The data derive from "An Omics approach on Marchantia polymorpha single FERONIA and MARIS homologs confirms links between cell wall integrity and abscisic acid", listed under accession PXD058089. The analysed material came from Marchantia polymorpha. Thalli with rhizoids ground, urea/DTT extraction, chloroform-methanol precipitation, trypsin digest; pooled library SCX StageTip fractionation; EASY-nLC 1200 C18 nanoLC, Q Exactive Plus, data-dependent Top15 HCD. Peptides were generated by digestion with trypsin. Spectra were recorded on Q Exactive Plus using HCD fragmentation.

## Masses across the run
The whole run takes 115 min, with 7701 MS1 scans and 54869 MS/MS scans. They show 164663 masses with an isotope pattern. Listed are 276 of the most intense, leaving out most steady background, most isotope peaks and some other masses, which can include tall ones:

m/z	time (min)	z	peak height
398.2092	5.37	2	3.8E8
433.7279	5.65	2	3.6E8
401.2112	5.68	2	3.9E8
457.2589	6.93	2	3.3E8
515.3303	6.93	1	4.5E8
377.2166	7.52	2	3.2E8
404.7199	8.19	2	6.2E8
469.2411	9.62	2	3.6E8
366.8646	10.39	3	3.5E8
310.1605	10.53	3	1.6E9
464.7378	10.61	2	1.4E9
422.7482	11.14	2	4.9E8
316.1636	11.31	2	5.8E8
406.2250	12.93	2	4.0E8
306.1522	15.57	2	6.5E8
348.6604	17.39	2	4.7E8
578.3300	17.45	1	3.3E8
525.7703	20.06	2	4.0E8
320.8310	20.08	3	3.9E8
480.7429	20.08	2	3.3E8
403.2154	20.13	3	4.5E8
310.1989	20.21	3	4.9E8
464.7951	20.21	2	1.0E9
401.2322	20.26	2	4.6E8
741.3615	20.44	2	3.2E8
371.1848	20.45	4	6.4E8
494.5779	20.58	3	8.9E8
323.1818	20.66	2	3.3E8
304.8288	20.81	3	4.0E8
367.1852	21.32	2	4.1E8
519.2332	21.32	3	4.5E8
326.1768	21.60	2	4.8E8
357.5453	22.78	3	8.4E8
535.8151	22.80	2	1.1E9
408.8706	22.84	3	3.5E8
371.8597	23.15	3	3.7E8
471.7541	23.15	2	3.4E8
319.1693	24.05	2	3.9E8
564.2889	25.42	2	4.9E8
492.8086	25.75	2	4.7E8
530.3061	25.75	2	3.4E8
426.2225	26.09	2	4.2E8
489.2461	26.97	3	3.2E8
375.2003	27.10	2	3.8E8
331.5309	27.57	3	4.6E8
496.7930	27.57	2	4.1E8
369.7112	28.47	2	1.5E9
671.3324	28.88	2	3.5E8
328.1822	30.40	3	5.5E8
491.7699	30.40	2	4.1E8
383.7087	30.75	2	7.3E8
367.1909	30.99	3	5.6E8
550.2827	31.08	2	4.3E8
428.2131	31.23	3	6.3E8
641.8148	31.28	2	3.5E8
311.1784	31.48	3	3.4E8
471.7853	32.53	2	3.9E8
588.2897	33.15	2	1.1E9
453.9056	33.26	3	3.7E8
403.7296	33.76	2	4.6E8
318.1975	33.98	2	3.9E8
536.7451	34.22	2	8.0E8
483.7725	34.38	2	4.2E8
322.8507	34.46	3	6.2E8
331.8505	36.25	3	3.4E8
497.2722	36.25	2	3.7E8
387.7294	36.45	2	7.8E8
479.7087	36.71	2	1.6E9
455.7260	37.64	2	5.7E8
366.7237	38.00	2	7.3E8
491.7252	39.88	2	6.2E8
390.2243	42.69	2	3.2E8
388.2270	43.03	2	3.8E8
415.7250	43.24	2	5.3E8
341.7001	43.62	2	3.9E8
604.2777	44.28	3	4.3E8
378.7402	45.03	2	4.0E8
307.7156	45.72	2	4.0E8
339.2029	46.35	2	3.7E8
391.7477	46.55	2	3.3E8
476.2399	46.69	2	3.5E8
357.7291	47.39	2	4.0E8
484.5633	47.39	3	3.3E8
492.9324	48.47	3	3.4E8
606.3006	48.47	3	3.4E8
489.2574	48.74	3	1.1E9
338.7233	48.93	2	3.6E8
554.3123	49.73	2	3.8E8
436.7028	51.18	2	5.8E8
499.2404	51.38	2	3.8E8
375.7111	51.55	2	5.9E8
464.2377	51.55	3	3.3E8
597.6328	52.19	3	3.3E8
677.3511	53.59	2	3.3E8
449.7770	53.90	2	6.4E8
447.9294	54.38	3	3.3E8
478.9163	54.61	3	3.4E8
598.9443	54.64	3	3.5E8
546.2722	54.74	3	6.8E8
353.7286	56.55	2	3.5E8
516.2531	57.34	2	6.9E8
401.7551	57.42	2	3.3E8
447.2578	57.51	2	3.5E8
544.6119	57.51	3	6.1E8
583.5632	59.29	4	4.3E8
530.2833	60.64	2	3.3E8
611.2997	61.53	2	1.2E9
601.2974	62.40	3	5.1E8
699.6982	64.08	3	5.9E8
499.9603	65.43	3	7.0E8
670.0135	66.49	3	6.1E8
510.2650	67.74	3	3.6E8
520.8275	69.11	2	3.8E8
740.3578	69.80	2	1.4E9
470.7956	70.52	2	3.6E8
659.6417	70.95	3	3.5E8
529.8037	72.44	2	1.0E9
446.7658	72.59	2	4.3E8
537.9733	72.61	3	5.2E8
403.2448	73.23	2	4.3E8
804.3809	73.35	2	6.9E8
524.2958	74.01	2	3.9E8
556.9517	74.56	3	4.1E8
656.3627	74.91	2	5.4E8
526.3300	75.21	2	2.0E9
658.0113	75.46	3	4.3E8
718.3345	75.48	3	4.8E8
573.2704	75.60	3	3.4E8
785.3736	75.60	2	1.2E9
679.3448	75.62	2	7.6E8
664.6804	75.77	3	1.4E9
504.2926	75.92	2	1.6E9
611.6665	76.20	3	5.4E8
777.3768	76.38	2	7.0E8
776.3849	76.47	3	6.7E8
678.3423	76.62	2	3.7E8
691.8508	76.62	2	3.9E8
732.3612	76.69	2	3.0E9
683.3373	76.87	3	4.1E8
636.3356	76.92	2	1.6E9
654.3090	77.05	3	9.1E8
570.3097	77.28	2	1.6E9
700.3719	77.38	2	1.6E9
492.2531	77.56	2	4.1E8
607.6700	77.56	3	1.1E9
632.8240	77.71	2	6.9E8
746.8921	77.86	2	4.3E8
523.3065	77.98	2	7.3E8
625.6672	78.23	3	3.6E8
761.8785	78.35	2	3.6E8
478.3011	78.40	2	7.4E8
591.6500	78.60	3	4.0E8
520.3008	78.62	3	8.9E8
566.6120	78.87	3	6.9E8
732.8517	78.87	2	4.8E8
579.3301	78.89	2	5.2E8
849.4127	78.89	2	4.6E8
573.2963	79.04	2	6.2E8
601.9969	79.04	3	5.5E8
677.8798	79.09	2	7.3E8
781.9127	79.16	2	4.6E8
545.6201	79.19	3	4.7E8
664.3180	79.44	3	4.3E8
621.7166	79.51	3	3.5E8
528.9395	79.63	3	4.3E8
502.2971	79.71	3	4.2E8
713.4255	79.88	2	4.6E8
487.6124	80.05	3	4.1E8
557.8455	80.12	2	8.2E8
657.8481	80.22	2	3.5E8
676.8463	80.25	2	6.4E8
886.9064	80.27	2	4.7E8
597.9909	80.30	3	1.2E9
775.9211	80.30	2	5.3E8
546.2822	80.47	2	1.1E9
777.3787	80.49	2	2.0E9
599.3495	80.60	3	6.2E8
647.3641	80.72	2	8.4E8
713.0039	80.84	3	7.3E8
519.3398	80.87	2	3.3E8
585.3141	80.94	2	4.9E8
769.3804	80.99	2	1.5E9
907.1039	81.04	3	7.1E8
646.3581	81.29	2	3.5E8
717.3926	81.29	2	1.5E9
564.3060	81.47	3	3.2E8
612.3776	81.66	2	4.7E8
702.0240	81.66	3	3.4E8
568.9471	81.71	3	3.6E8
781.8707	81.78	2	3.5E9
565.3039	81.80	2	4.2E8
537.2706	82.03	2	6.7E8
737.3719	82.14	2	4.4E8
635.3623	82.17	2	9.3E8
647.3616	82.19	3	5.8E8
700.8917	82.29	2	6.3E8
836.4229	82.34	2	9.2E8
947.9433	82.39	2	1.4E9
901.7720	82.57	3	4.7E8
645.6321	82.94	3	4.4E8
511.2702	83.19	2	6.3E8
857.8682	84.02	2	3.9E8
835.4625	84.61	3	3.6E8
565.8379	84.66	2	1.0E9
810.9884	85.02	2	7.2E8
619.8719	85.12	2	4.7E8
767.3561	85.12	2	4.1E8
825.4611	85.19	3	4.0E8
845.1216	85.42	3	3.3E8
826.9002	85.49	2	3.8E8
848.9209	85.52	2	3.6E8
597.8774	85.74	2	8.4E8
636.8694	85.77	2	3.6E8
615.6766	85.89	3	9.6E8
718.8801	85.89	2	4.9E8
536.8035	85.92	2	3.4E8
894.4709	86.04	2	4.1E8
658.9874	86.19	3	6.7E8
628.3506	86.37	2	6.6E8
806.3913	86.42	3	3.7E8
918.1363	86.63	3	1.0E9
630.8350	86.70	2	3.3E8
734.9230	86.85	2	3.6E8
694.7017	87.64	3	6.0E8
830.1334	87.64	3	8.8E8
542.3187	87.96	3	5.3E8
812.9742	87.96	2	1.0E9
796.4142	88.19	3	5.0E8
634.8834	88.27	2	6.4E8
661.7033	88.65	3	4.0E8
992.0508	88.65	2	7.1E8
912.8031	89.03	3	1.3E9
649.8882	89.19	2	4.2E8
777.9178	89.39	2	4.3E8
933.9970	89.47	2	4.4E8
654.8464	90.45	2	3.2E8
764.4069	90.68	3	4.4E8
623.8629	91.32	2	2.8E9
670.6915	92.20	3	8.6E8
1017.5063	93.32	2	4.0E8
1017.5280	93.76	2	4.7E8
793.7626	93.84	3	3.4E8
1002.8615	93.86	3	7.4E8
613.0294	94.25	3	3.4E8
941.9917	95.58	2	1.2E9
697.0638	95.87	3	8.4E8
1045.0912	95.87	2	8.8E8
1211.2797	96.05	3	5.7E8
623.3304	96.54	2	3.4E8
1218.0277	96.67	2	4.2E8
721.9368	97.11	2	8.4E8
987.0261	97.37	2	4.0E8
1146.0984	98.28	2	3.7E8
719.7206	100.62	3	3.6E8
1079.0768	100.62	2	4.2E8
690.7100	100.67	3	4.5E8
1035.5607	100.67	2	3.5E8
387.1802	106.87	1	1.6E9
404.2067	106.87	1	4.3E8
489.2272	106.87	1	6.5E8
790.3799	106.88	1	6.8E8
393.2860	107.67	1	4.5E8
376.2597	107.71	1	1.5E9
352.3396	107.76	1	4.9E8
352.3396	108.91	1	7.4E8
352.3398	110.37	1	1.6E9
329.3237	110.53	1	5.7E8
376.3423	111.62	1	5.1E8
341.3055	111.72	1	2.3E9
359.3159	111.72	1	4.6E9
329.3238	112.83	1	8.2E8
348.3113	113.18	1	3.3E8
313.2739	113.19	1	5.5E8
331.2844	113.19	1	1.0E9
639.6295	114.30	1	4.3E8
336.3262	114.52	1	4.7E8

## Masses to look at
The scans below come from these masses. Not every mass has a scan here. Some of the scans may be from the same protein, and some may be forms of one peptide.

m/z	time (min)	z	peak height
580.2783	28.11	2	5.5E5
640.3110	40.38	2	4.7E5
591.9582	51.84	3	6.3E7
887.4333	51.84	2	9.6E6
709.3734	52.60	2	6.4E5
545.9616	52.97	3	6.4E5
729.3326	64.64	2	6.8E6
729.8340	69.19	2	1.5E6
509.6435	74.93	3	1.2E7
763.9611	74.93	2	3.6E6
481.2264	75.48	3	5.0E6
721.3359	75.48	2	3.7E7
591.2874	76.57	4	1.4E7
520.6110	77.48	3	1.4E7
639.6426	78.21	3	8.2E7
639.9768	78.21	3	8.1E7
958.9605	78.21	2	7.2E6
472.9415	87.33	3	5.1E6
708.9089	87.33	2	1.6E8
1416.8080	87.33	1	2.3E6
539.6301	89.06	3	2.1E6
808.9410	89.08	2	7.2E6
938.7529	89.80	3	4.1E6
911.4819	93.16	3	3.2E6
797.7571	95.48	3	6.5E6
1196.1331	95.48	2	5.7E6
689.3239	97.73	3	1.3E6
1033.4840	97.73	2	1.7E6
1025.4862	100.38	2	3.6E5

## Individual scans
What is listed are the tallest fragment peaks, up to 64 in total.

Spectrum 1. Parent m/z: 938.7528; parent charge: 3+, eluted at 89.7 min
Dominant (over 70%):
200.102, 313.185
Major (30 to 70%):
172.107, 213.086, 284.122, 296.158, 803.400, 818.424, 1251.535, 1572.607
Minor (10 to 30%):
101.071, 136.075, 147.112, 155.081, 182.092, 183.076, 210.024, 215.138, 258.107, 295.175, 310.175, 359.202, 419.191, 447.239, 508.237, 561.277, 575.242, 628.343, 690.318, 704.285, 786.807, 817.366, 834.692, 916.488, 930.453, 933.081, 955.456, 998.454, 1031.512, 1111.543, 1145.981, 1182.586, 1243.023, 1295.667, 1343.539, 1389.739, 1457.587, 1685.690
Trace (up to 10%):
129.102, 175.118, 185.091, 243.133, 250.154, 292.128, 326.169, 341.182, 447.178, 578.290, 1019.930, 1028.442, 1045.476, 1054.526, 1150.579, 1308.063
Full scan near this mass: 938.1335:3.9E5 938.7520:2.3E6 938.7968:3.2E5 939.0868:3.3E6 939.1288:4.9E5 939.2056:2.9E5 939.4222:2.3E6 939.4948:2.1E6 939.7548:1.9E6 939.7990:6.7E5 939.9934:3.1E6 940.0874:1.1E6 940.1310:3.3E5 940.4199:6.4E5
Identified fragments: nothing assigned
ID: no peptide assigned

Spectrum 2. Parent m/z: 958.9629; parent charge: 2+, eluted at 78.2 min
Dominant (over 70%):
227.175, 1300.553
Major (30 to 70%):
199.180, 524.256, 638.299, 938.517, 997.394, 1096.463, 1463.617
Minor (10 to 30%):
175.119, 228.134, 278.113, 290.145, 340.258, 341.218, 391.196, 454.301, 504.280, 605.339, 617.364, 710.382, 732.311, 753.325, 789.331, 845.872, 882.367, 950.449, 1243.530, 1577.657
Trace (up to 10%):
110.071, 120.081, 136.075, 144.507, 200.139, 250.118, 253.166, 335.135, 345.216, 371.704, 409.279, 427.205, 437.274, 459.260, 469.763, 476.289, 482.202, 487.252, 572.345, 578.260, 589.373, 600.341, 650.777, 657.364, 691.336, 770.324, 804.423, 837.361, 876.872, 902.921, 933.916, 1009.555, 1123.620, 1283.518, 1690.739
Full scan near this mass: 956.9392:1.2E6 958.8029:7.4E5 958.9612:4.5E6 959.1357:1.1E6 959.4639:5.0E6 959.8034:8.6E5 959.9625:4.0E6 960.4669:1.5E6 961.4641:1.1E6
Identified fragments: 175.119 [y1]; 290.145 [y2]; 427.205 [y3]; 524.256 [y4]; 638.299 [y5]; 753.325 [y6]; 882.367 [y7]; 997.394 [y8]; 1096.463 [y9]; 1243.530 [y10]; 1300.553 [y11]; 650.777 [y11^2]; 1463.617 [y12]; 732.311 [y12^2]; 1577.657 [y13]; 789.331 [y13^2]; 1690.739 [y14]; 845.872 [y14^2]; 227.175 [b2]; 340.258 [b3]; 454.301 [b4]; 617.364 [b5]; 1283.518 [y11-17]; 837.361 [y14-17^2]; 437.274 [b4-17]; 600.341 [b5-17]; 657.364 [b6-17]; 804.423 [b7-17]; 199.180 [a2]; 589.373 [a5]; 950.449 [prec-17^2]; 200.139 [internal LN-28]; 228.134 [internal LN]; 250.118 [internal NY-28]; 278.113 [internal NY]; 335.135 [internal NYG]; 341.218 [internal LLN]; 391.196 [internal LNY]; 482.202 [internal NYGF]; 504.280 [internal LLNY]; 110.071 [Imm-H]; 120.081 [Imm-F]; 136.075 [Imm-Y]
ID: LLLNYGFVDEDNPHDR
ID confidence: confident, 99%

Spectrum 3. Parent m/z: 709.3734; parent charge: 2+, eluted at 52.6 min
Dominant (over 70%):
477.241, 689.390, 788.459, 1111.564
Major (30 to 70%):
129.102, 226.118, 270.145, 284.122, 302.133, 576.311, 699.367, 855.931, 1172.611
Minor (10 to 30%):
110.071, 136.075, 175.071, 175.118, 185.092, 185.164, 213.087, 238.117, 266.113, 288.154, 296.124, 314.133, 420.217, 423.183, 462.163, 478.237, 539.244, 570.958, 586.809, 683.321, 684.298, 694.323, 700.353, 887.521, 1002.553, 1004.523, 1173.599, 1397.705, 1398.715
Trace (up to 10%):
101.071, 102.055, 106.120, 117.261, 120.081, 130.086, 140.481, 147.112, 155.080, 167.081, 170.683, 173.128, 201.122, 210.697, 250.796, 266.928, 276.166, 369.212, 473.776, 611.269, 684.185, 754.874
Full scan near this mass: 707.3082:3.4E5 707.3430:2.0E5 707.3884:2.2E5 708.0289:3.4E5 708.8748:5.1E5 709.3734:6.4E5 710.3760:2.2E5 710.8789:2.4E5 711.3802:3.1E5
Identified fragments: nothing assigned
ID: unidentified

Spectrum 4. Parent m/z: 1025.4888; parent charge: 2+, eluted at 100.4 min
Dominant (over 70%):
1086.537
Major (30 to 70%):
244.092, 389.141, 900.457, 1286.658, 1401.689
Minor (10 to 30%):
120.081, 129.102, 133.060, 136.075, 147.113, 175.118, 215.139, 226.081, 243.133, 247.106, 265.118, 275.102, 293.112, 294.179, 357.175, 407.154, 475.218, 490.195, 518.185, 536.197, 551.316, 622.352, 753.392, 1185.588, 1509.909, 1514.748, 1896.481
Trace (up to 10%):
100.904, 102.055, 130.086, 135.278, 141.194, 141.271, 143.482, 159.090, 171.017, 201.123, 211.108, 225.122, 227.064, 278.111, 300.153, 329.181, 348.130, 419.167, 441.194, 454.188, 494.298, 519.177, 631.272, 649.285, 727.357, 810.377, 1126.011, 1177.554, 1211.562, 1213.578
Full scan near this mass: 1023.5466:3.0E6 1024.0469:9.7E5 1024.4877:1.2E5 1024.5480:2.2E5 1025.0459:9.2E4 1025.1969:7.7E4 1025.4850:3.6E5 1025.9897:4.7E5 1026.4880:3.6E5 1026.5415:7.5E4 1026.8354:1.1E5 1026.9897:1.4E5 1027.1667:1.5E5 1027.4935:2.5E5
Identified fragments: 147.113 [y1]; 294.179 [y2]; 494.298 [y4]; 551.316 [y5]; 622.352 [y6]; 753.392 [y7]; 900.457 [y8]; 1086.537 [y9]; 1185.588 [y10]; 1286.658 [y11]; 1401.689 [y12]; 1514.748 [y13]; 293.112 [b2]; 407.154 [b3]; 536.197 [b4]; 649.285 [b5]; 129.102 [y1-18]; 130.086 [y1-17]; 275.102 [b2-18]; 389.141 [b3-18]; 518.185 [b4-18]; 519.177 [b4-17]; 631.272 [b5-18]; 102.055 [a1]; 265.118 [a2]; 201.123 [internal TV]; 215.139 [internal EL-28]; 225.122 [internal EL-18]; 226.081 [internal NE-18]; 243.133 [internal EL]; 244.092 [internal NE]; 278.111 [internal YN]; 329.181 [internal AGSL]; 357.175 [internal NEL]; 120.081 [Imm-F]; 136.075 [Imm-Y]; 159.090 [Imm-W]
ID: EYNELDTVWFMAGSLFK
ID confidence: confident, 99%

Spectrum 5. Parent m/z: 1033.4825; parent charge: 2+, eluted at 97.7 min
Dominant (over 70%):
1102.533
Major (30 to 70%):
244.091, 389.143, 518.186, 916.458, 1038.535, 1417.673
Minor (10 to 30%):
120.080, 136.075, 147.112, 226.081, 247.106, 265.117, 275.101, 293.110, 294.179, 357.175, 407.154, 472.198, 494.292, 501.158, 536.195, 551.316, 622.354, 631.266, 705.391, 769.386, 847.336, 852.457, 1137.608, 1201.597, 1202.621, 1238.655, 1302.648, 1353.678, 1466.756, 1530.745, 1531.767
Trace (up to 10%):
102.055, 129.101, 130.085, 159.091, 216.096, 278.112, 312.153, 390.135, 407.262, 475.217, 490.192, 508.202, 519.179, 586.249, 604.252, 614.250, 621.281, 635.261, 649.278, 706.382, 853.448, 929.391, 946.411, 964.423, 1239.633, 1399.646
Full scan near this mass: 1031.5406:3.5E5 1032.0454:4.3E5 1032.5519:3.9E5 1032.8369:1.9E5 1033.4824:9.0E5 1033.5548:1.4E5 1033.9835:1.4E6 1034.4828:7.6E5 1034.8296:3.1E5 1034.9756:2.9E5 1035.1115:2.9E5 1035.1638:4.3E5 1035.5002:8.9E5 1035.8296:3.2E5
Relative to scan 4, the neutral mass is about 15.99 Da heavier. Recurring here: that scan's b3, b4, b5, y1, y2, y4, y5 and y6. Moved by the same mass: scan 4's y7 to 769.386, y8 to 916.458, y9 to 1102.533, y10 to 1201.597, y11 to 1302.648.
Identified fragments: 147.112 [y1]; 294.179 [y2]; 407.262 [y3]; 494.292 [y4]; 551.316 [y5]; 622.354 [y6]; 769.386 [y7]; 916.458 [y8]; 1102.533 [y9]; 1201.597 [y10]; 1302.648 [y11]; 1417.673 [y12]; 1530.745 [y13]; 293.110 [b2]; 407.154 [b3]; 536.195 [b4]; 649.278 [b5]; 964.423 [b8]; 129.101 [y1-18]; 130.085 [y1-17]; 705.391 [y7-64]; 852.457 [y8-64]; 1038.535 [y9-64]; 1137.608 [y10-64]; 1238.655 [y11-64]; 1353.678 [y12-64]; 1466.756 [y13-64]; 275.101 [b2-18]; 389.143 [b3-18]; 518.186 [b4-18]; 631.266 [b5-18]; 847.336 [b7-18]; 946.411 [b8-18]; 102.055 [a1]; 265.117 [a2]; 508.202 [a4]; 621.281 [a5]; 216.096 [internal AGS]; 226.081 [internal NE-18]; 244.091 [internal NE]; 278.112 [internal YN]; 357.175 [internal NEL]; 472.198 [internal NELD]; 120.080 [Imm-F]; 136.075 [Imm-Y]; 159.091 [Imm-W]
ID: EYNELDTVWFM(ox)AGSLFK
ID confidence: confident, 99%

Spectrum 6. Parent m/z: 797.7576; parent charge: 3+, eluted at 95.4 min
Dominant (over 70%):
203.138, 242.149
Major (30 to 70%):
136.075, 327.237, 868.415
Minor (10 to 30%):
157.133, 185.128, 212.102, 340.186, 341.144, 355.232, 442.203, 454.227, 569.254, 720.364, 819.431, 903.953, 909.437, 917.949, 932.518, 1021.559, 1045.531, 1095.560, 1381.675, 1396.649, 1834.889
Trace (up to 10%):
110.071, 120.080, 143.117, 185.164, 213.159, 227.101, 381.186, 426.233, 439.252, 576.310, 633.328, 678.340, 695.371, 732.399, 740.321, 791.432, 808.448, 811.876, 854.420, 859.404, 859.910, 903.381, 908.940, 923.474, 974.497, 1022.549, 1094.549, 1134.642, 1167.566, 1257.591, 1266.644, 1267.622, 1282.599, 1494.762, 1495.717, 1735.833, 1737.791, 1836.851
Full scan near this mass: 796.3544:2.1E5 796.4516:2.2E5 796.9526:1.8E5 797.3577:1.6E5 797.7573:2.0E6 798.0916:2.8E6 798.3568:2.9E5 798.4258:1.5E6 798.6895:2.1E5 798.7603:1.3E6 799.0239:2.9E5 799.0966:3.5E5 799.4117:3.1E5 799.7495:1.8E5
Identified fragments: 203.138 [y2]; 439.252 [y8^2]; 1021.559 [y10]; 1134.642 [y11]; 185.128 [b2]; 242.149 [b3]; 355.232 [b4]; 695.371 [b7]; 808.448 [b8]; 923.474 [b9]; 1094.549 [b11]; 1257.591 [b12]; 1045.531 [b20^2]; 1095.560 [y21-17^2]; 678.340 [b7-17]; 791.432 [b8-17]; 157.133 [a2]; 327.237 [a4]; 185.164 [internal LV-28]; 212.102 [internal PN]; 213.159 [internal LV]; 227.101 [internal PE]; 340.186 [internal PEL]; 341.144 [internal PNE]; 381.186 [internal SGVH]; 454.227 [internal LPNE]; 569.254 [internal PNEID]; 110.071 [Imm-H]; 136.075 [Imm-Y]
ID: ALGLPNEIDGNYLSGVHPELVLA
ID confidence: confident, 99%

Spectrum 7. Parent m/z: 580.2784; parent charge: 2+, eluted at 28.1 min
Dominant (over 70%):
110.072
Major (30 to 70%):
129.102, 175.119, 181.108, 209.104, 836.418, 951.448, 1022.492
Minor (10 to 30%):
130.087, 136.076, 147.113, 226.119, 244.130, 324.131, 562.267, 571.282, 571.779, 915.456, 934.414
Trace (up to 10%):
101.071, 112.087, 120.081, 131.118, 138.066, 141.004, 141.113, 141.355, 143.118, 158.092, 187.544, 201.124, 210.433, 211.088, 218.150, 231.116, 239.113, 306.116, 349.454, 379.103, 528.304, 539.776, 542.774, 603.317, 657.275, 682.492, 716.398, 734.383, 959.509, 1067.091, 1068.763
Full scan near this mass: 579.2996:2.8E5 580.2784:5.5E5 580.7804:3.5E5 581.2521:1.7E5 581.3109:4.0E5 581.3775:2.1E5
Identified fragments: nothing assigned
ID: unknown

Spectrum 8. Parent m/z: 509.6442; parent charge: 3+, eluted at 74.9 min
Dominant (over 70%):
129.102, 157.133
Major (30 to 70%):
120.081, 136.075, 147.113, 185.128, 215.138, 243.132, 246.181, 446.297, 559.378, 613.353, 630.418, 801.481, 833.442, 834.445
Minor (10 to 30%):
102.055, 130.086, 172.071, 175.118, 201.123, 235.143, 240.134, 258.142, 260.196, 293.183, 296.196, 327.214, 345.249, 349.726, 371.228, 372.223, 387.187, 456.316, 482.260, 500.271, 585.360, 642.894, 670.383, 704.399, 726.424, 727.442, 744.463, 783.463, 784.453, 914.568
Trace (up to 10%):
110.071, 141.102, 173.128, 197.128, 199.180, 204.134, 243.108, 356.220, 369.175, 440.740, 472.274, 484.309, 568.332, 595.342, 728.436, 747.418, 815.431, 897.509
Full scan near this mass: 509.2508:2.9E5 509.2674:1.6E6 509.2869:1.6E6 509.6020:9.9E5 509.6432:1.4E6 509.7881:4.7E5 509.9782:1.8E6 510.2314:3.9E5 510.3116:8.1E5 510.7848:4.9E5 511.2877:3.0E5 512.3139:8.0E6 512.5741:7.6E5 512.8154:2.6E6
Identified fragments: 147.113 [y1]; 246.181 [y2]; 345.249 [y3]; 173.128 [y3^2]; 446.297 [y4]; 559.378 [y5]; 630.418 [y6]; 744.463 [y7]; 801.481 [y8]; 914.568 [y9]; 642.894 [y12^2]; 243.132 [b2]; 371.228 [b3]; 500.271 [b4]; 613.353 [b5]; 783.463 [b7]; 897.509 [b8]; 129.102 [y1-18]; 130.086 [y1-17]; 727.442 [y7-17]; 784.453 [y8-17]; 482.260 [b4-18]; 595.342 [b5-18]; 440.740 [b8-17^2]; 215.138 [a2]; 472.274 [a4]; 585.360 [a5]; 157.133 [internal AL-28]; 172.071 [internal GN]; 185.128 [internal AL]; 201.123 [internal TV]; 240.134 [internal EK-18]; 243.108 [internal GNA]; 258.142 [internal EK]; 356.220 [internal EIL]; 369.175 [internal EKE-18]; 387.187 [internal EKE]; 484.309 [internal KEIL]; 102.055 [Imm-E]
ID: IEKEILGNALTVVK
ID confidence: confident, 99%

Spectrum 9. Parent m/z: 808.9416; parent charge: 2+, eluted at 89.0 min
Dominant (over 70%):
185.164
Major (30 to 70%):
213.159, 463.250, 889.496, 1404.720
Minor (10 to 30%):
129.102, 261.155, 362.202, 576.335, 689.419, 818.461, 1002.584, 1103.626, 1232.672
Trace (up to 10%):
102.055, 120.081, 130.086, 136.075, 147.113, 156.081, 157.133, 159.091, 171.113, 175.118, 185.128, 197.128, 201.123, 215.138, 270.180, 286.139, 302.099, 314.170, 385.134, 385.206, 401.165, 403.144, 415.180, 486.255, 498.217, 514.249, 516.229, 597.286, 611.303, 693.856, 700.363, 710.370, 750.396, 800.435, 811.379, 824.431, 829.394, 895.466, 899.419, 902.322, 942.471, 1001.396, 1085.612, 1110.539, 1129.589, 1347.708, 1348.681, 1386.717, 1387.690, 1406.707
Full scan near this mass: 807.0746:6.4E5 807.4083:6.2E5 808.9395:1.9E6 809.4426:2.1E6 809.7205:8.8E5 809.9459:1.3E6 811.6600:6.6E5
Identified fragments: 147.113 [y1]; 261.155 [y2]; 362.202 [y3]; 463.250 [y4]; 576.335 [y5]; 689.419 [y6]; 818.461 [y7]; 889.496 [y8]; 1002.584 [y9]; 1103.626 [y10]; 1232.672 [y11]; 1347.708 [y12]; 1404.720 [y13]; 213.159 [b2]; 270.180 [b3]; 385.206 [b4]; 514.249 [b5]; 129.102 [y1-18]; 130.086 [y1-17]; 1085.612 [y10-18]; 1386.717 [y13-18]; 1387.690 [y13-17]; 693.856 [y13-18^2]; 750.396 [y14-18^2]; 597.286 [b6-18]; 710.370 [b7-18]; 185.164 [a2]; 486.255 [a5]; 157.133 [internal LA-28]; 171.113 [internal LG]; 185.128 [internal LA]; 197.128 [internal TL-18]; 215.138 [internal TL]; 286.139 [internal LGD]; 302.099 [internal GDE]; 314.170 [internal LAE]; 403.144 [internal GDET]; 415.180 [internal LGDE]; 102.055 [Imm-E]
ID: VLGDETLAELLTTNK
ID confidence: confident, 99%

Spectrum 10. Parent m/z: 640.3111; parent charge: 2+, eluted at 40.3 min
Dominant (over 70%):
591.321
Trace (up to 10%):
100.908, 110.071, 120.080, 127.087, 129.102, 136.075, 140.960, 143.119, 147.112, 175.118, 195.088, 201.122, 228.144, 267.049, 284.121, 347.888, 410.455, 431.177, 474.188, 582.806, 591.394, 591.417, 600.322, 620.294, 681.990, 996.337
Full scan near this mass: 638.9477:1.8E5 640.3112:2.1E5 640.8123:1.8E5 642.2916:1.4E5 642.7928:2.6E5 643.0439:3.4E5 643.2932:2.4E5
Identified fragments: nothing assigned
ID: no peptide assigned

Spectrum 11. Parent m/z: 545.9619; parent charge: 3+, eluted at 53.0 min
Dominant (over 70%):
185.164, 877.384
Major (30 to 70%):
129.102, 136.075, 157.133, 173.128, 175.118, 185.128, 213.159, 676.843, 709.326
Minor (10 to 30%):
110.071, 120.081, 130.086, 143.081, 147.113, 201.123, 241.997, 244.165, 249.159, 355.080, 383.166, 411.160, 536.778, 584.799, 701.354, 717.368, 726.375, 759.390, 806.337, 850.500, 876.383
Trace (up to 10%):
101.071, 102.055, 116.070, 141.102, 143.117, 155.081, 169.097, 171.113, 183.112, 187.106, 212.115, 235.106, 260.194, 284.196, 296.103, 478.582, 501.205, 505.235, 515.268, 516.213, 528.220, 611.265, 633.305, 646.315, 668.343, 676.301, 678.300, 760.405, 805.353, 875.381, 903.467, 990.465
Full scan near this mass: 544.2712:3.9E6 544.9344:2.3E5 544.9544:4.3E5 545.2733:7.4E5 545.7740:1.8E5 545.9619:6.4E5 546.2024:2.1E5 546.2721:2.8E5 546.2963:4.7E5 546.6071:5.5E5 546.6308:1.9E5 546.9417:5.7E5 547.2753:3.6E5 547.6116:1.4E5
Identified fragments: 147.113 [y1]; 260.194 [y2]; 903.467 [y9]; 584.799 [y11^2]; 676.843 [y13^2]; 726.375 [y14^2]; 185.128 [b2]; 284.196 [b3]; 129.102 [y1-18]; 130.086 [y1-17]; 717.368 [y14-18^2]; 157.133 [a2]; 101.071 [Imm-Q]; 102.055 [Imm-E]; 110.071 [Imm-H]
ID: AIVPSHQGTAIDGELK
ID confidence: fairly confident, 90%

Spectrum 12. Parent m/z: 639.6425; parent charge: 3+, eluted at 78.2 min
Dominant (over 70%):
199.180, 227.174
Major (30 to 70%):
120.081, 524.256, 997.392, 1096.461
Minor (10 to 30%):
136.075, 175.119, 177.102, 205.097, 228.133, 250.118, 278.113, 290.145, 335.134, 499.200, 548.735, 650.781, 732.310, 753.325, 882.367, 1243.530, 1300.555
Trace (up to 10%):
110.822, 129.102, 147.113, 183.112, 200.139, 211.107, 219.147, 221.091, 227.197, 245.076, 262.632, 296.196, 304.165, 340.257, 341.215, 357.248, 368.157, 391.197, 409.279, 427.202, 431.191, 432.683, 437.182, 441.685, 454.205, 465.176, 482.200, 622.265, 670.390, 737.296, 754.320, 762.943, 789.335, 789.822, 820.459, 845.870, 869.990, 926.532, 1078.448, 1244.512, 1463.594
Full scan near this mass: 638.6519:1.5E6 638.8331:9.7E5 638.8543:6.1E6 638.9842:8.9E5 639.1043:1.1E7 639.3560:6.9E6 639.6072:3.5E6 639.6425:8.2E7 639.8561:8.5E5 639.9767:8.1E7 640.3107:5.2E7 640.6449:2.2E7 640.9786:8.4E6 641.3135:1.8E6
Same neutral mass as scan 2, at another charge and at about the same time. Recurring here: scan 2's y8, y9, y10, y11, y11^2, y12^2, y13^2 and y14^2.
Identified fragments: 175.119 [y1]; 290.145 [y2]; 427.202 [y3]; 524.256 [y4]; 262.632 [y4^2]; 753.325 [y6]; 882.367 [y7]; 441.685 [y7^2]; 997.392 [y8]; 499.200 [y8^2]; 1096.461 [y9]; 548.735 [y9^2]; 1243.530 [y10]; 622.265 [y10^2]; 1300.555 [y11]; 650.781 [y11^2]; 732.310 [y12^2]; 789.335 [y13^2]; 845.870 [y14^2]; 227.174 [b2]; 340.257 [b3]; 205.097 [y3-18^2]; 368.157 [y6-18^2]; 432.683 [y7-18^2]; 1078.448 [y9-18]; 199.180 [a2]; 200.139 [internal LN-28]; 221.091 [internal YG]; 228.133 [internal LN]; 245.076 [internal DE]; 250.118 [internal NY-28]; 278.113 [internal NY]; 304.165 [internal GFV]; 335.134 [internal NYG]; 341.215 [internal LLN]; 391.197 [internal LNY]; 482.200 [internal NYGF]; 120.081 [Imm-F]; 136.075 [Imm-Y]
ID: LLLNYGFVDEDNPHDR
ID confidence: confident, 99%

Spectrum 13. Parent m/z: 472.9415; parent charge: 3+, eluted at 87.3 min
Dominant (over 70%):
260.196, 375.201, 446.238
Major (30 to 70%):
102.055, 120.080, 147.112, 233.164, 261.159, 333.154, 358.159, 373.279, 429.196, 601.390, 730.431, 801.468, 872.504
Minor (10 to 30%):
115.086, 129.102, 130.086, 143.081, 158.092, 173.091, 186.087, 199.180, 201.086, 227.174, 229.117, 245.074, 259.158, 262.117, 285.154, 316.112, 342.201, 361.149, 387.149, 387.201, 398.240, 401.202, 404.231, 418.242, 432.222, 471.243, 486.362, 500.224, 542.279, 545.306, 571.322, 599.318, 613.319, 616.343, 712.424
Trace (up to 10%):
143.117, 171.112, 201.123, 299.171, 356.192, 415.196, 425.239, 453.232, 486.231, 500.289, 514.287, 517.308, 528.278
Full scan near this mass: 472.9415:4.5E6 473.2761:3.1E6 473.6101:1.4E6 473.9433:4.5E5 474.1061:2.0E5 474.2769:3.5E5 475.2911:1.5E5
Identified fragments: 147.112 [y1]; 260.196 [y2]; 373.279 [y3]; 486.362 [y4]; 601.390 [y5]; 730.431 [y6]; 801.468 [y7]; 872.504 [y8]; 261.159 [b2]; 375.201 [b3]; 446.238 [b4]; 545.306 [b5]; 616.343 [b6]; 129.102 [y1-18]; 130.086 [y1-17]; 712.424 [y6-18]; 528.278 [b5-17]; 599.318 [b6-17]; 233.164 [a2]; 418.242 [a4]; 517.308 [a5]; 115.086 [internal AA-28]; 143.081 [internal AA]; 143.117 [internal AV-28]; 158.092 [internal NA-28]; 171.112 [internal AV]; 173.091 [internal AE-28]; 186.087 [internal NA]; 199.180 [internal LI-28]; 201.086 [internal AE]; 201.123 [internal DL-28]; 227.174 [internal LI]; 229.117 [internal DL]; 245.074 [internal ED]; 262.117 [internal FN]; 285.154 [internal NAV]; 316.112 [internal AED]; 333.154 [internal FNA]; 342.201 [internal DLI]; 356.192 [internal NAVA]; 358.159 [internal EDL]; 387.149 [internal AAED]; 429.196 [internal AEDL]; 432.222 [internal FNAV]; 471.243 [internal EDLI]; 102.055 [Imm-E]; 120.080 [Imm-F]
ID: LFNAVAAEDLIIK
ID confidence: confident, 99%

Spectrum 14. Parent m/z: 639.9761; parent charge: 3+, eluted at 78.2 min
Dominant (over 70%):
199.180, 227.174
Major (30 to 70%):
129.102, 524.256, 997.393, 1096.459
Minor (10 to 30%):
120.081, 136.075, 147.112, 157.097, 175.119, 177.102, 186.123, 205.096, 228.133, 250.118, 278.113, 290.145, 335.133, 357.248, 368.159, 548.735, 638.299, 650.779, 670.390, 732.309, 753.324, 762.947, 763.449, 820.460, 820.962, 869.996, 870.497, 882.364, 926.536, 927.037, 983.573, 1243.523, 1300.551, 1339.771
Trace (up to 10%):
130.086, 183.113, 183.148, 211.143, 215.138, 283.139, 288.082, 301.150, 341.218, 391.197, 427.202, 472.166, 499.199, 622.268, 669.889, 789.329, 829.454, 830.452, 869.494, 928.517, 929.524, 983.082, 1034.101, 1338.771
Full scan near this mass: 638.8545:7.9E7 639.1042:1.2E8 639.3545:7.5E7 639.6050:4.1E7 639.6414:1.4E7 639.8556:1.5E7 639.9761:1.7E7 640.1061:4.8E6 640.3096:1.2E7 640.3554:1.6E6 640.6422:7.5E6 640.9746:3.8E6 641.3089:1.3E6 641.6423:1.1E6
Identified fragments: 175.119 [y1]; 290.145 [y2]; 427.202 [y3]; 524.256 [y4]; 638.299 [y5]; 753.324 [y6]; 882.364 [y7]; 997.393 [y8]; 499.199 [y8^2]; 1096.459 [y9]; 548.735 [y9^2]; 1243.523 [y10]; 622.268 [y10^2]; 1300.551 [y11]; 650.779 [y11^2]; 732.309 [y12^2]; 789.329 [y13^2]; 227.174 [b2]; 368.159 [y6-18^2]; 199.180 [a2]; 177.102 [internal GF-28]; 205.096 [internal GF]; 228.133 [internal LN]; 250.118 [internal NY-28]; 278.113 [internal NY]; 335.133 [internal NYG]; 341.218 [internal LLN]; 391.197 [internal LNY]; 120.081 [Imm-F]; 136.075 [Imm-Y]
ID: LLLNYGFVDEDNPHDR as its M+1 isotope
ID confidence: confident, 99%

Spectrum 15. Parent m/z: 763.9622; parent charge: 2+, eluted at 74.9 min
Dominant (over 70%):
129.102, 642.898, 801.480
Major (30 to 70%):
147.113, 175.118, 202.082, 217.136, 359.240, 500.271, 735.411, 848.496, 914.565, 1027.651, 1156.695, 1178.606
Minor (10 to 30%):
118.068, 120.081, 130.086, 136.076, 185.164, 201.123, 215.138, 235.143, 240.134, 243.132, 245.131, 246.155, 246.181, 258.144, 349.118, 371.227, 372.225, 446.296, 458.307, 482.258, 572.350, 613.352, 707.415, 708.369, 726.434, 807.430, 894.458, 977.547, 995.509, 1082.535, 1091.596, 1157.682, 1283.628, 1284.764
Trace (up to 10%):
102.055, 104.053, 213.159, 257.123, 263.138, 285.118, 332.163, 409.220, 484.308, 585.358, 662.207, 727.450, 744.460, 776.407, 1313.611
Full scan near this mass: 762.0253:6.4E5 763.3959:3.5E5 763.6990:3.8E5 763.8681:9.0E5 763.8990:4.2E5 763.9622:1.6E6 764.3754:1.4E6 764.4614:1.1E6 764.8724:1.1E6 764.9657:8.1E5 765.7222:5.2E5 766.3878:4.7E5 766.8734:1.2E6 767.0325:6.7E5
Same neutral mass as scan 8, at another charge and at about the same time. Recurring here: that scan's b5, y1, y2, y4, y7, y8, y9 and y12^2.
Identified fragments: 147.113 [y1]; 246.181 [y2]; 446.296 [y4]; 744.460 [y7]; 801.480 [y8]; 914.565 [y9]; 1027.651 [y10]; 1156.695 [y11]; 642.898 [y12^2]; 707.415 [y13^2]; 243.132 [b2]; 371.227 [b3]; 500.271 [b4]; 613.352 [b5]; 726.434 [b6]; 129.102 [y1-18]; 130.086 [y1-17]; 482.258 [b4-18]; 215.138 [a2]; 585.358 [a5]; 201.123 [internal TV]; 240.134 [internal EK-18]; 258.144 [internal EK]; 484.308 [internal KEIL]; 102.055 [Imm-E]
ID: IEKEILGNALTVVK
ID confidence: confident, 99%
Apparently also in the isolation window: SGGM(ox)SNELYNVLAR (2+), giving 175.118 [y1]; 202.082 [b3]; 246.155 [y2]; 349.118 [b4]; 359.240 [y3]; 458.307 [y4]; 572.350 [y5]; 735.411 [y6]; 848.496 [y7]; 1178.606 [y10]

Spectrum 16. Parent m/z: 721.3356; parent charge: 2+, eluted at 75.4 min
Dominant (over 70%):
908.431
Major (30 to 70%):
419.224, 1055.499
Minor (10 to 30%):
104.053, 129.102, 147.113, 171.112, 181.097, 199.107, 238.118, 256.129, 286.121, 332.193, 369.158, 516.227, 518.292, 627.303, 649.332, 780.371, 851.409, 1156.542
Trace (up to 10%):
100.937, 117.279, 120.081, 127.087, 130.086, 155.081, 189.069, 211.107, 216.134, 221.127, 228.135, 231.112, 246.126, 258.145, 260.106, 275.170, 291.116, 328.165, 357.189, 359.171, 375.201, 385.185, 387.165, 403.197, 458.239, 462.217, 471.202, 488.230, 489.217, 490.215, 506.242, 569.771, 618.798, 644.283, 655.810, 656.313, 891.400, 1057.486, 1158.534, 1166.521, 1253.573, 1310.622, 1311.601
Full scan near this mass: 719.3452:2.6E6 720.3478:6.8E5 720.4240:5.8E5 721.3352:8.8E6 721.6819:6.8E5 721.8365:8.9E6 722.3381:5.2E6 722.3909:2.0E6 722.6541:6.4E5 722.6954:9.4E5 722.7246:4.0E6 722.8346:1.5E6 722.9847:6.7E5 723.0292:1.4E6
Identified fragments: 147.113 [y1]; 275.170 [y2]; 332.193 [y3]; 419.224 [y4]; 518.292 [y5]; 649.332 [y6]; 780.371 [y7]; 851.409 [y8]; 908.431 [y9]; 1055.499 [y10]; 1156.542 [y11]; 627.303 [y12^2]; 1310.622 [y13]; 655.810 [y13^2]; 189.069 [b2]; 286.121 [b3]; 387.165 [b4]; 129.102 [y1-18]; 130.086 [y1-17]; 258.145 [y2-17]; 891.400 [y9-17]; 569.771 [y11-18^2]; 369.158 [b4-18]; 516.227 [b5-18]; 644.283 [b7-18]; 359.171 [a4]; 127.087 [internal GP-28]; 155.081 [internal GP]; 171.112 [internal PT-28]; 181.097 [internal PT-18]; 199.107 [internal PT]; 238.118 [internal GPT-18]; 256.129 [internal GPT]; 260.106 [internal GAM]; 403.197 [internal GPTF]; 104.053 [Imm-M]; 120.081 [Imm-F]; 656.313 [y13^2 iso1]
ID: MGPTFGAMMVSGQK
ID confidence: confident, 99%

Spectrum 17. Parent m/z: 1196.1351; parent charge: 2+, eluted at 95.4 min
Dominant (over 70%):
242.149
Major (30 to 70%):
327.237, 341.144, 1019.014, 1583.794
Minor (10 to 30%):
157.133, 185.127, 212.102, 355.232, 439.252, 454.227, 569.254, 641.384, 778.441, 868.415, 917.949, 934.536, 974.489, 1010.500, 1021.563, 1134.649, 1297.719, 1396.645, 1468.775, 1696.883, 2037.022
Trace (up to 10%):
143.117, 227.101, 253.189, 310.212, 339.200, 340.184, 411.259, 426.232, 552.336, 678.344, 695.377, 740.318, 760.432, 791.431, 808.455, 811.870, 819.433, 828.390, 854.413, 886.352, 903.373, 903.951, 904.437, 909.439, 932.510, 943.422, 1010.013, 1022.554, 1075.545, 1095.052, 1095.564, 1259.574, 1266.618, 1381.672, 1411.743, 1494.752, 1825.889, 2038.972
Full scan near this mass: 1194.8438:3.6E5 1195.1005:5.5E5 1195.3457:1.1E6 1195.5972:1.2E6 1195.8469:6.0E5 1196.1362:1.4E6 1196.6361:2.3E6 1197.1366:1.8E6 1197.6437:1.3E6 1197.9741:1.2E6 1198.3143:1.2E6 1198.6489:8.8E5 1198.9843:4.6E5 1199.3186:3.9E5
The same neutral mass as scan 6, in a different charge state and at about the same time. Shared peaks include scan 6's b2, b3, b4, b7, b8, y10 and y11.
Identified fragments: 641.384 [y6]; 778.441 [y7]; 934.536 [y9]; 1021.563 [y10]; 1134.649 [y11]; 1297.719 [y12]; 1411.743 [y13]; 1468.775 [y14]; 1583.794 [y15]; 1696.883 [y16]; 2037.022 [y19]; 1019.014 [y19^2]; 1075.545 [y20^2]; 185.127 [b2]; 242.149 [b3]; 355.232 [b4]; 695.377 [b7]; 808.455 [b8]; 1095.052 [b21^2]; 760.432 [y7-18]; 1010.013 [y19-18^2]; 1010.500 [y19-17^2]; 1095.564 [y21-17^2]; 678.344 [b7-17]; 791.431 [b8-17]; 157.133 [a2]; 327.237 [a4]; 212.102 [internal PN]; 227.101 [internal PE]; 340.184 [internal PEL]; 341.144 [internal PNE]; 439.252 [internal PELV]; 454.227 [internal LPNE]; 552.336 [internal PELVL]; 569.254 [internal PNEID]
ID: ALGLPNEIDGNYLSGVHPELVLA
ID confidence: confident, 99%

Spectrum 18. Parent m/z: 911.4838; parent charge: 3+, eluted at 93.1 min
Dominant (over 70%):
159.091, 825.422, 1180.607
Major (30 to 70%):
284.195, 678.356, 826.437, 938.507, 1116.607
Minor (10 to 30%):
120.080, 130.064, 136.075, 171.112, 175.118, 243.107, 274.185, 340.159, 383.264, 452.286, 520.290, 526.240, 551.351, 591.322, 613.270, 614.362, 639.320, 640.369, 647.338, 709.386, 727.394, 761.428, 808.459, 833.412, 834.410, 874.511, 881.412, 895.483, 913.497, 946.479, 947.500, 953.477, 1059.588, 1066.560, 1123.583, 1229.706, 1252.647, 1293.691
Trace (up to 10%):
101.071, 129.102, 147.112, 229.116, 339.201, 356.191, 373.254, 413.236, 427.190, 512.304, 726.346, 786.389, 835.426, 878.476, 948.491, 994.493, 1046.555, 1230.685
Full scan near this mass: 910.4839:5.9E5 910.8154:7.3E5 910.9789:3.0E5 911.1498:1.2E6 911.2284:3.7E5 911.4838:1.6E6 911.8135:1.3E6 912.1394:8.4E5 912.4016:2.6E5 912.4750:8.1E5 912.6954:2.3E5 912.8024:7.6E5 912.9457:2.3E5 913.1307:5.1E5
Identified fragments: 175.118 [y1]; 274.185 [y2]; 373.254 [y3]; 520.290 [y4]; 591.322 [y5]; 678.356 [y6]; 825.422 [y7]; 938.507 [y8]; 1066.560 [y9]; 1123.583 [y10]; 1180.607 [y11]; 1293.691 [y12]; 953.477 [y19^2]; 171.112 [b2]; 284.195 [b3]; 383.264 [b4]; 512.304 [b5]; 640.369 [b6]; 727.394 [b7]; 913.497 [b9]; 1252.647 [b14]; 614.362 [y6-64]; 761.428 [y7-64]; 874.511 [y8-64]; 1059.588 [y10-64]; 1116.607 [y11-64]; 994.493 [y20-17^2]; 709.386 [b7-18]; 808.459 [b8-18]; 895.483 [b9-18]; 229.116 [internal VE]; 243.107 [internal GGQ]; 340.159 [internal PGGGA]; 356.191 [internal LGGQ]; 413.236 [internal AIVE]; 526.240 [internal PGGGAW]; 101.071 [Imm-Q]; 120.080 [Imm-F]; 159.091 [Imm-W]
ID: VAIVEQSVSPGGGAWLGGQLFSAM(ox)VVR as its M+1 isotope
ID confidence: confident, 99%

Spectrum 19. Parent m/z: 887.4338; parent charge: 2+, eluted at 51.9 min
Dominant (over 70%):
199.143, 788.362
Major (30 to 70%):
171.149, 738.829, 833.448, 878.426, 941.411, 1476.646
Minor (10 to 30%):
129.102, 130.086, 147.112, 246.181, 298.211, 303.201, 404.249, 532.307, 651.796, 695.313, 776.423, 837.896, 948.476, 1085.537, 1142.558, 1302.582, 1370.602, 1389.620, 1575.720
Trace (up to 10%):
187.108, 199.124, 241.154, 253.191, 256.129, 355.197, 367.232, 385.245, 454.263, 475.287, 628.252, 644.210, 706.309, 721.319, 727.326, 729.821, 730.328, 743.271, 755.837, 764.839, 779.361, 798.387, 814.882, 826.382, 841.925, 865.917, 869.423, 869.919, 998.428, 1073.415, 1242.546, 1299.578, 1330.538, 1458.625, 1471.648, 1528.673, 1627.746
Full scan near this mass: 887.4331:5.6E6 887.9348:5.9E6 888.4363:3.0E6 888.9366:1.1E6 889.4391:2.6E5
Identified fragments: 147.112 [y1]; 246.181 [y2]; 303.201 [y3]; 404.249 [y4]; 475.287 [y5]; 532.307 [y6]; 776.423 [y8]; 833.448 [y9]; 948.476 [y10]; 1085.537 [y11]; 1142.558 [y12]; 1302.582 [y13]; 651.796 [y13^2]; 1389.620 [y14]; 695.313 [y14^2]; 1476.646 [y15]; 738.829 [y15^2]; 1575.720 [y16]; 788.362 [y16^2]; 837.896 [y17^2]; 199.143 [b2]; 298.211 [b3]; 385.245 [b4]; 826.382 [b8]; 941.411 [b9]; 998.428 [b10]; 1242.546 [b12]; 1299.578 [b13]; 1370.602 [b14]; 1471.648 [b15]; 1528.673 [b16]; 764.839 [b16^2]; 1627.746 [b17]; 129.102 [y1-18]; 130.086 [y1-17]; 1458.625 [y15-18]; 729.821 [y15-18^2]; 779.361 [y16-18^2]; 367.232 [b4-18]; 454.263 [b5-18]; 727.326 [b15-18^2]; 755.837 [b16-18^2]; 171.149 [a2]; 798.387 [a8]; 878.426 [prec-18^2]; 187.108 [internal VS]; 730.328 [y15-18^2 iso1]
ID: VVVSSC(cam)GHDGPFGATGVK
ID confidence: confident, 99%

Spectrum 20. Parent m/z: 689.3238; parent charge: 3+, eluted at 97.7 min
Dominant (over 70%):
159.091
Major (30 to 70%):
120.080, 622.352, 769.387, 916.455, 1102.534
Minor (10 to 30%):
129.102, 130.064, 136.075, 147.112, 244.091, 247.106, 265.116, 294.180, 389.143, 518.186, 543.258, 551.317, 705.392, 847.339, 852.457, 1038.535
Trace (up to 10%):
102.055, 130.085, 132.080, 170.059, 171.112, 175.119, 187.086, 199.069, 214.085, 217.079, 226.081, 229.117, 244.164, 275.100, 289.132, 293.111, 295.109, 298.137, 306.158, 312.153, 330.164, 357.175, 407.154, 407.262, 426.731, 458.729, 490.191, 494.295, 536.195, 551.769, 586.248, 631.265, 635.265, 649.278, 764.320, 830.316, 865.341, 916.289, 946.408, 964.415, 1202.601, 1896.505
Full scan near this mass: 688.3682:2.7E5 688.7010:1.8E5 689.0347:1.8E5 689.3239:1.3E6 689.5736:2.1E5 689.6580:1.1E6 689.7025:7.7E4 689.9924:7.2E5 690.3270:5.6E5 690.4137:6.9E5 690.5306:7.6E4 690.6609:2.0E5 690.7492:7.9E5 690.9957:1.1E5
The same neutral mass as scan 5, in a different charge state and at about the same time. The peaks in common include that scan's y2, y3, y4, y5, y6, y7, y8 and y9.
Identified fragments: 147.112 [y1]; 294.180 [y2]; 407.262 [y3]; 494.295 [y4]; 551.317 [y5]; 622.352 [y6]; 769.387 [y7]; 916.455 [y8]; 458.729 [y8^2]; 1102.534 [y9]; 551.769 [y9^2]; 293.111 [b2]; 407.154 [b3]; 536.195 [b4]; 649.278 [b5]; 964.415 [b8]; 129.102 [y1-18]; 130.085 [y1-17]; 705.392 [y7-64]; 852.457 [y8-64]; 426.731 [y8-64^2]; 1038.535 [y9-64]; 543.258 [y9-17^2]; 275.100 [b2-18]; 389.143 [b3-18]; 518.186 [b4-18]; 631.265 [b5-18]; 847.339 [b7-18]; 946.408 [b8-18]; 102.055 [a1]; 265.116 [a2]; 199.069 [internal DT-18]; 217.079 [internal DT]; 226.081 [internal NE-18]; 229.117 [internal LD]; 244.091 [internal NE]; 295.109 [internal FM(ox)]; 312.153 [internal LDT-18]; 330.164 [internal LDT]; 357.175 [internal NEL]; 120.080 [Imm-F]; 136.075 [Imm-Y]; 159.091 [Imm-W]
ID: EYNELDTVWFM(ox)AGSLFK
ID confidence: confident, 99%

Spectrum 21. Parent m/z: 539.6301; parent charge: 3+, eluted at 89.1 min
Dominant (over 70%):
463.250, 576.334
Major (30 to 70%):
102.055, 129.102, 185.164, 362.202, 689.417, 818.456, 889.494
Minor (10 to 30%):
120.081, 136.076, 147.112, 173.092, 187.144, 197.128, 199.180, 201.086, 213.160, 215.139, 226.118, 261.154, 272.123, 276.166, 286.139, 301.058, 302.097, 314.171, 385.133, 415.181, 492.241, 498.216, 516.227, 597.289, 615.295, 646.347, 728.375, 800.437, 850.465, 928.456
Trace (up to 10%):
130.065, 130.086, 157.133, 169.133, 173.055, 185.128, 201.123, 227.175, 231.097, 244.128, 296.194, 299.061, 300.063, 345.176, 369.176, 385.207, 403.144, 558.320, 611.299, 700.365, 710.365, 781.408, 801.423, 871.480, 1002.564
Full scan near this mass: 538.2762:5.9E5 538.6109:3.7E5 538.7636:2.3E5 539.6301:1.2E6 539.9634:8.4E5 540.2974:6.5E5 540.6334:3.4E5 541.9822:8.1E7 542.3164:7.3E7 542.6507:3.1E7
Same neutral mass as scan 9, at another charge and at about the same time. Recurring here: that scan's y1, y2, y3, y4, y5, y6, y7 and y8.
Identified fragments: 147.112 [y1]; 261.154 [y2]; 362.202 [y3]; 463.250 [y4]; 576.334 [y5]; 689.417 [y6]; 818.456 [y7]; 889.494 [y8]; 213.160 [b2]; 385.207 [b4]; 615.295 [b6]; 728.375 [b7]; 928.456 [b9]; 129.102 [y1-18]; 130.086 [y1-17]; 244.128 [y2-17]; 345.176 [y3-17]; 173.092 [y3-17^2]; 558.320 [y5-18]; 801.423 [y7-17]; 871.480 [y8-18]; 597.289 [b6-18]; 710.365 [b7-18]; 781.408 [b8-18]; 185.164 [a2]; 157.133 [internal LA-28]; 173.055 [internal GD]; 185.128 [internal LA]; 187.144 [internal TL-28]; 197.128 [internal TL-18]; 199.180 [internal LL-28]; 201.086 [internal AE]; 215.139 [internal TL]; 227.175 [internal LL]; 231.097 [internal ET]; 286.139 [internal LGD]; 302.097 [internal GDE]; 314.171 [internal LAE]; 403.144 [internal GDET]; 415.181 [internal LGDE]; 102.055 [Imm-E]
ID: VLGDETLAELLTTNK
ID confidence: confident, 99%

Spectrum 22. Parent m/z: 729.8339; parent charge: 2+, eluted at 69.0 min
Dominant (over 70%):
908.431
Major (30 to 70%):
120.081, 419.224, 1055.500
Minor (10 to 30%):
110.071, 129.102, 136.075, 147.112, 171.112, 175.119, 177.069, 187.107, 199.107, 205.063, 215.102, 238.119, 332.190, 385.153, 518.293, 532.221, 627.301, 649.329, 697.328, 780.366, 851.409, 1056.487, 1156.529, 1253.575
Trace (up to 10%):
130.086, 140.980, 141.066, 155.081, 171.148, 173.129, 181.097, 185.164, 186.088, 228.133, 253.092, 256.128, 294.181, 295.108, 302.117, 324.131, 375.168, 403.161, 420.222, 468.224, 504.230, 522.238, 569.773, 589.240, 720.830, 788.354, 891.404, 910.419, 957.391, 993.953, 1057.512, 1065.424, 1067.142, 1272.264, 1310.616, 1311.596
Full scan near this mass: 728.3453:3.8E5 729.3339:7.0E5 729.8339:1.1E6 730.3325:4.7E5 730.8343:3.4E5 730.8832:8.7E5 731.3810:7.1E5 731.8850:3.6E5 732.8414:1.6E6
Identified fragments: 147.112 [y1]; 332.190 [y3]; 419.224 [y4]; 518.293 [y5]; 649.329 [y6]; 780.366 [y7]; 851.409 [y8]; 908.431 [y9]; 1055.500 [y10]; 1156.529 [y11]; 627.301 [y12^2]; 1310.616 [y13]; 205.063 [b2]; 302.117 [b3]; 403.161 [b4]; 129.102 [y1-18]; 130.086 [y1-17]; 891.404 [y9-17]; 569.773 [y11-18^2]; 141.066 [b2-64]; 238.119 [b3-64]; 385.153 [b4-18]; 532.221 [b5-18]; 589.240 [b6-18]; 177.069 [a2]; 375.168 [a4]; 697.328 [prec-64^2]; 155.081 [internal GP]; 171.112 [internal PT-28]; 181.097 [internal PT-18]; 186.088 [internal GQ]; 187.107 [internal VS]; 199.107 [internal PT]; 256.128 [internal GPT]; 120.081 [Imm-F]
ID: M(ox)GPTFGAMMVSGQK as its M+1 isotope
ID confidence: confident, 99%

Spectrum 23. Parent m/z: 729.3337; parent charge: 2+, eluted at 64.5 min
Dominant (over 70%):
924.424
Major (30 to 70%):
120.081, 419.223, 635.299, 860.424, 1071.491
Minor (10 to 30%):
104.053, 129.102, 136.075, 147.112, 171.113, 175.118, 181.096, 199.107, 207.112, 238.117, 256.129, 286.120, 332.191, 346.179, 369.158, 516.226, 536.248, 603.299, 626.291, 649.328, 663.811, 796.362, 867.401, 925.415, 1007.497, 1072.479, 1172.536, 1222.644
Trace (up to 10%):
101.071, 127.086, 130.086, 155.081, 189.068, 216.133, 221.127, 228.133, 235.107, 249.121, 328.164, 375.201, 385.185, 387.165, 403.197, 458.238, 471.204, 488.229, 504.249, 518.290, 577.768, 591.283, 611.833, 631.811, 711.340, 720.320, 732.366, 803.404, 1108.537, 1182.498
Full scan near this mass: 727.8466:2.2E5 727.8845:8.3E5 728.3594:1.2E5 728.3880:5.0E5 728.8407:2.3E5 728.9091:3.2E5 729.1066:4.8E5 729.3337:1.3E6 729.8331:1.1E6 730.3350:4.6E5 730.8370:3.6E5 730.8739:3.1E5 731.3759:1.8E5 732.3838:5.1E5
Relative to scan 16, this peptide measures about 16.00 Da heavier. The peaks in common include scan 16's b2, b3, b4, y1, y3, y4, y5 and y6. Shifted by that mass: scan 16's y7 to 796.362, y8 to 867.401, y9 to 924.424, y10 to 1071.491, y11 to 1172.536.
Identified fragments: 147.112 [y1]; 332.191 [y3]; 419.223 [y4]; 518.290 [y5]; 649.328 [y6]; 796.362 [y7]; 867.401 [y8]; 924.424 [y9]; 1071.491 [y10]; 536.248 [y10^2]; 1172.536 [y11]; 635.299 [y12^2]; 663.811 [y13^2]; 189.068 [b2]; 286.120 [b3]; 387.165 [b4]; 129.102 [y1-18]; 130.086 [y1-17]; 732.366 [y7-64]; 803.404 [y8-64]; 860.424 [y9-64]; 1007.497 [y10-64]; 504.249 [y10-64^2]; 1108.537 [y11-64]; 577.768 [y11-18^2]; 603.299 [y12-64^2]; 626.291 [y12-18^2]; 631.811 [y13-64^2]; 369.158 [b4-18]; 516.226 [b5-18]; 720.320 [prec-18^2]; 127.086 [internal GP-28]; 155.081 [internal GP]; 171.113 [internal PT-28]; 181.096 [internal PT-18]; 199.107 [internal PT]; 221.127 [internal TF-28]; 238.117 [internal GPT-18]; 249.121 [internal TF]; 256.129 [internal GPT]; 403.197 [internal GPTF]; 101.071 [Imm-Q]; 104.053 [Imm-M]; 120.081 [Imm-F]
ID: MGPTFGAM(ox)MVSGQK
ID confidence: fairly confident, 90%
Not ruled out: MGPTFGAMM(ox)VSGQK [doubtful, 5%]

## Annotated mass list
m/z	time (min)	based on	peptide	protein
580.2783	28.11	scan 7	not assigned	-
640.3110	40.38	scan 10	not assigned	-
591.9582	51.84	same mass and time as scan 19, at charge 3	VVVSSC(cam)GHDGPFGATGVK	THI1
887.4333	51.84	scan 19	VVVSSC(cam)GHDGPFGATGVK	THI1
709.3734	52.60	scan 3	not assigned	-
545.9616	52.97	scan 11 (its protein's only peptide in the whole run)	AIVPSHQGTAIDGELK	Calmodulin-lysine N-methyltransferase (A0AAF6B6L8) (rests on one peptide)
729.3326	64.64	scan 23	MGPTFGAM(ox)MVSGQK (site uncertain)	THI1
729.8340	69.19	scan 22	M(ox)GPTFGAMMVSGQK as its M+1 isotope	THI1
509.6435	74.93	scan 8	IEKEILGNALTVVK	Rubisco LSMT substrate-binding domain-containing protein (A0A176WC59)
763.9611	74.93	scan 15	IEKEILGNALTVVK	Rubisco LSMT substrate-binding domain-containing protein (A0A176WC59)
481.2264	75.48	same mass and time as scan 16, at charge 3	MGPTFGAMMVSGQK	THI1
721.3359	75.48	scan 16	MGPTFGAMMVSGQK	THI1
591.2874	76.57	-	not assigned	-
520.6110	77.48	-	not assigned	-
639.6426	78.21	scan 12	LLLNYGFVDEDNPHDR	Rubisco LSMT substrate-binding domain-containing protein (A0A176WC59)
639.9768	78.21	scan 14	LLLNYGFVDEDNPHDR as its M+1 isotope	Rubisco LSMT substrate-binding domain-containing protein (A0A176WC59)
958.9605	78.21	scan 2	LLLNYGFVDEDNPHDR	Rubisco LSMT substrate-binding domain-containing protein (A0A176WC59)
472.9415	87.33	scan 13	LFNAVAAEDLIIK	THI1
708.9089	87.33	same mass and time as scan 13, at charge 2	LFNAVAAEDLIIK	THI1
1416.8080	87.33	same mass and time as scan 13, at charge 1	LFNAVAAEDLIIK	THI1
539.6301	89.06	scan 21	VLGDETLAELLTTNK	Rubisco LSMT substrate-binding domain-containing protein (A0A176WC59)
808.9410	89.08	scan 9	VLGDETLAELLTTNK	Rubisco LSMT substrate-binding domain-containing protein (A0A176WC59)
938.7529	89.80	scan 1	not assigned	-
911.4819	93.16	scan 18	VAIVEQSVSPGGGAWLGGQLFSAM(ox)VVR as its M+1 isotope	THI1
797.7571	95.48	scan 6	ALGLPNEIDGNYLSGVHPELVLA	THI1
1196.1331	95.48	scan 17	ALGLPNEIDGNYLSGVHPELVLA	THI1
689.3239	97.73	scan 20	EYNELDTVWFM(ox)AGSLFK	Rubisco LSMT substrate-binding domain-containing protein (A0A176WC59)
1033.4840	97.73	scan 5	EYNELDTVWFM(ox)AGSLFK	Rubisco LSMT substrate-binding domain-containing protein (A0A176WC59)
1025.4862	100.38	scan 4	EYNELDTVWFMAGSLFK	Rubisco LSMT substrate-binding domain-containing protein (A0A176WC59)

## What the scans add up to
- Scans 2, 4, 5, 8, 9, 12, 14, 15, 20 and 21: 4 peptides of Rubisco LSMT substrate-binding domain-containing protein (AXG93_4876s1110, A0A176WC59). These scans cover residues 169-183, 258-274, 366-381 and 509-522 of its 545 residues.
- Scans 6, 13, 16, 17, 18, 19, 22 and 23: 5 peptides of Thiamine thiazole synthase, chloroplastic (THI1, A0A176WS53). These scans cover residues 120-146, 191-203, 236-253, 306-319 and 327-349 of its 359 residues.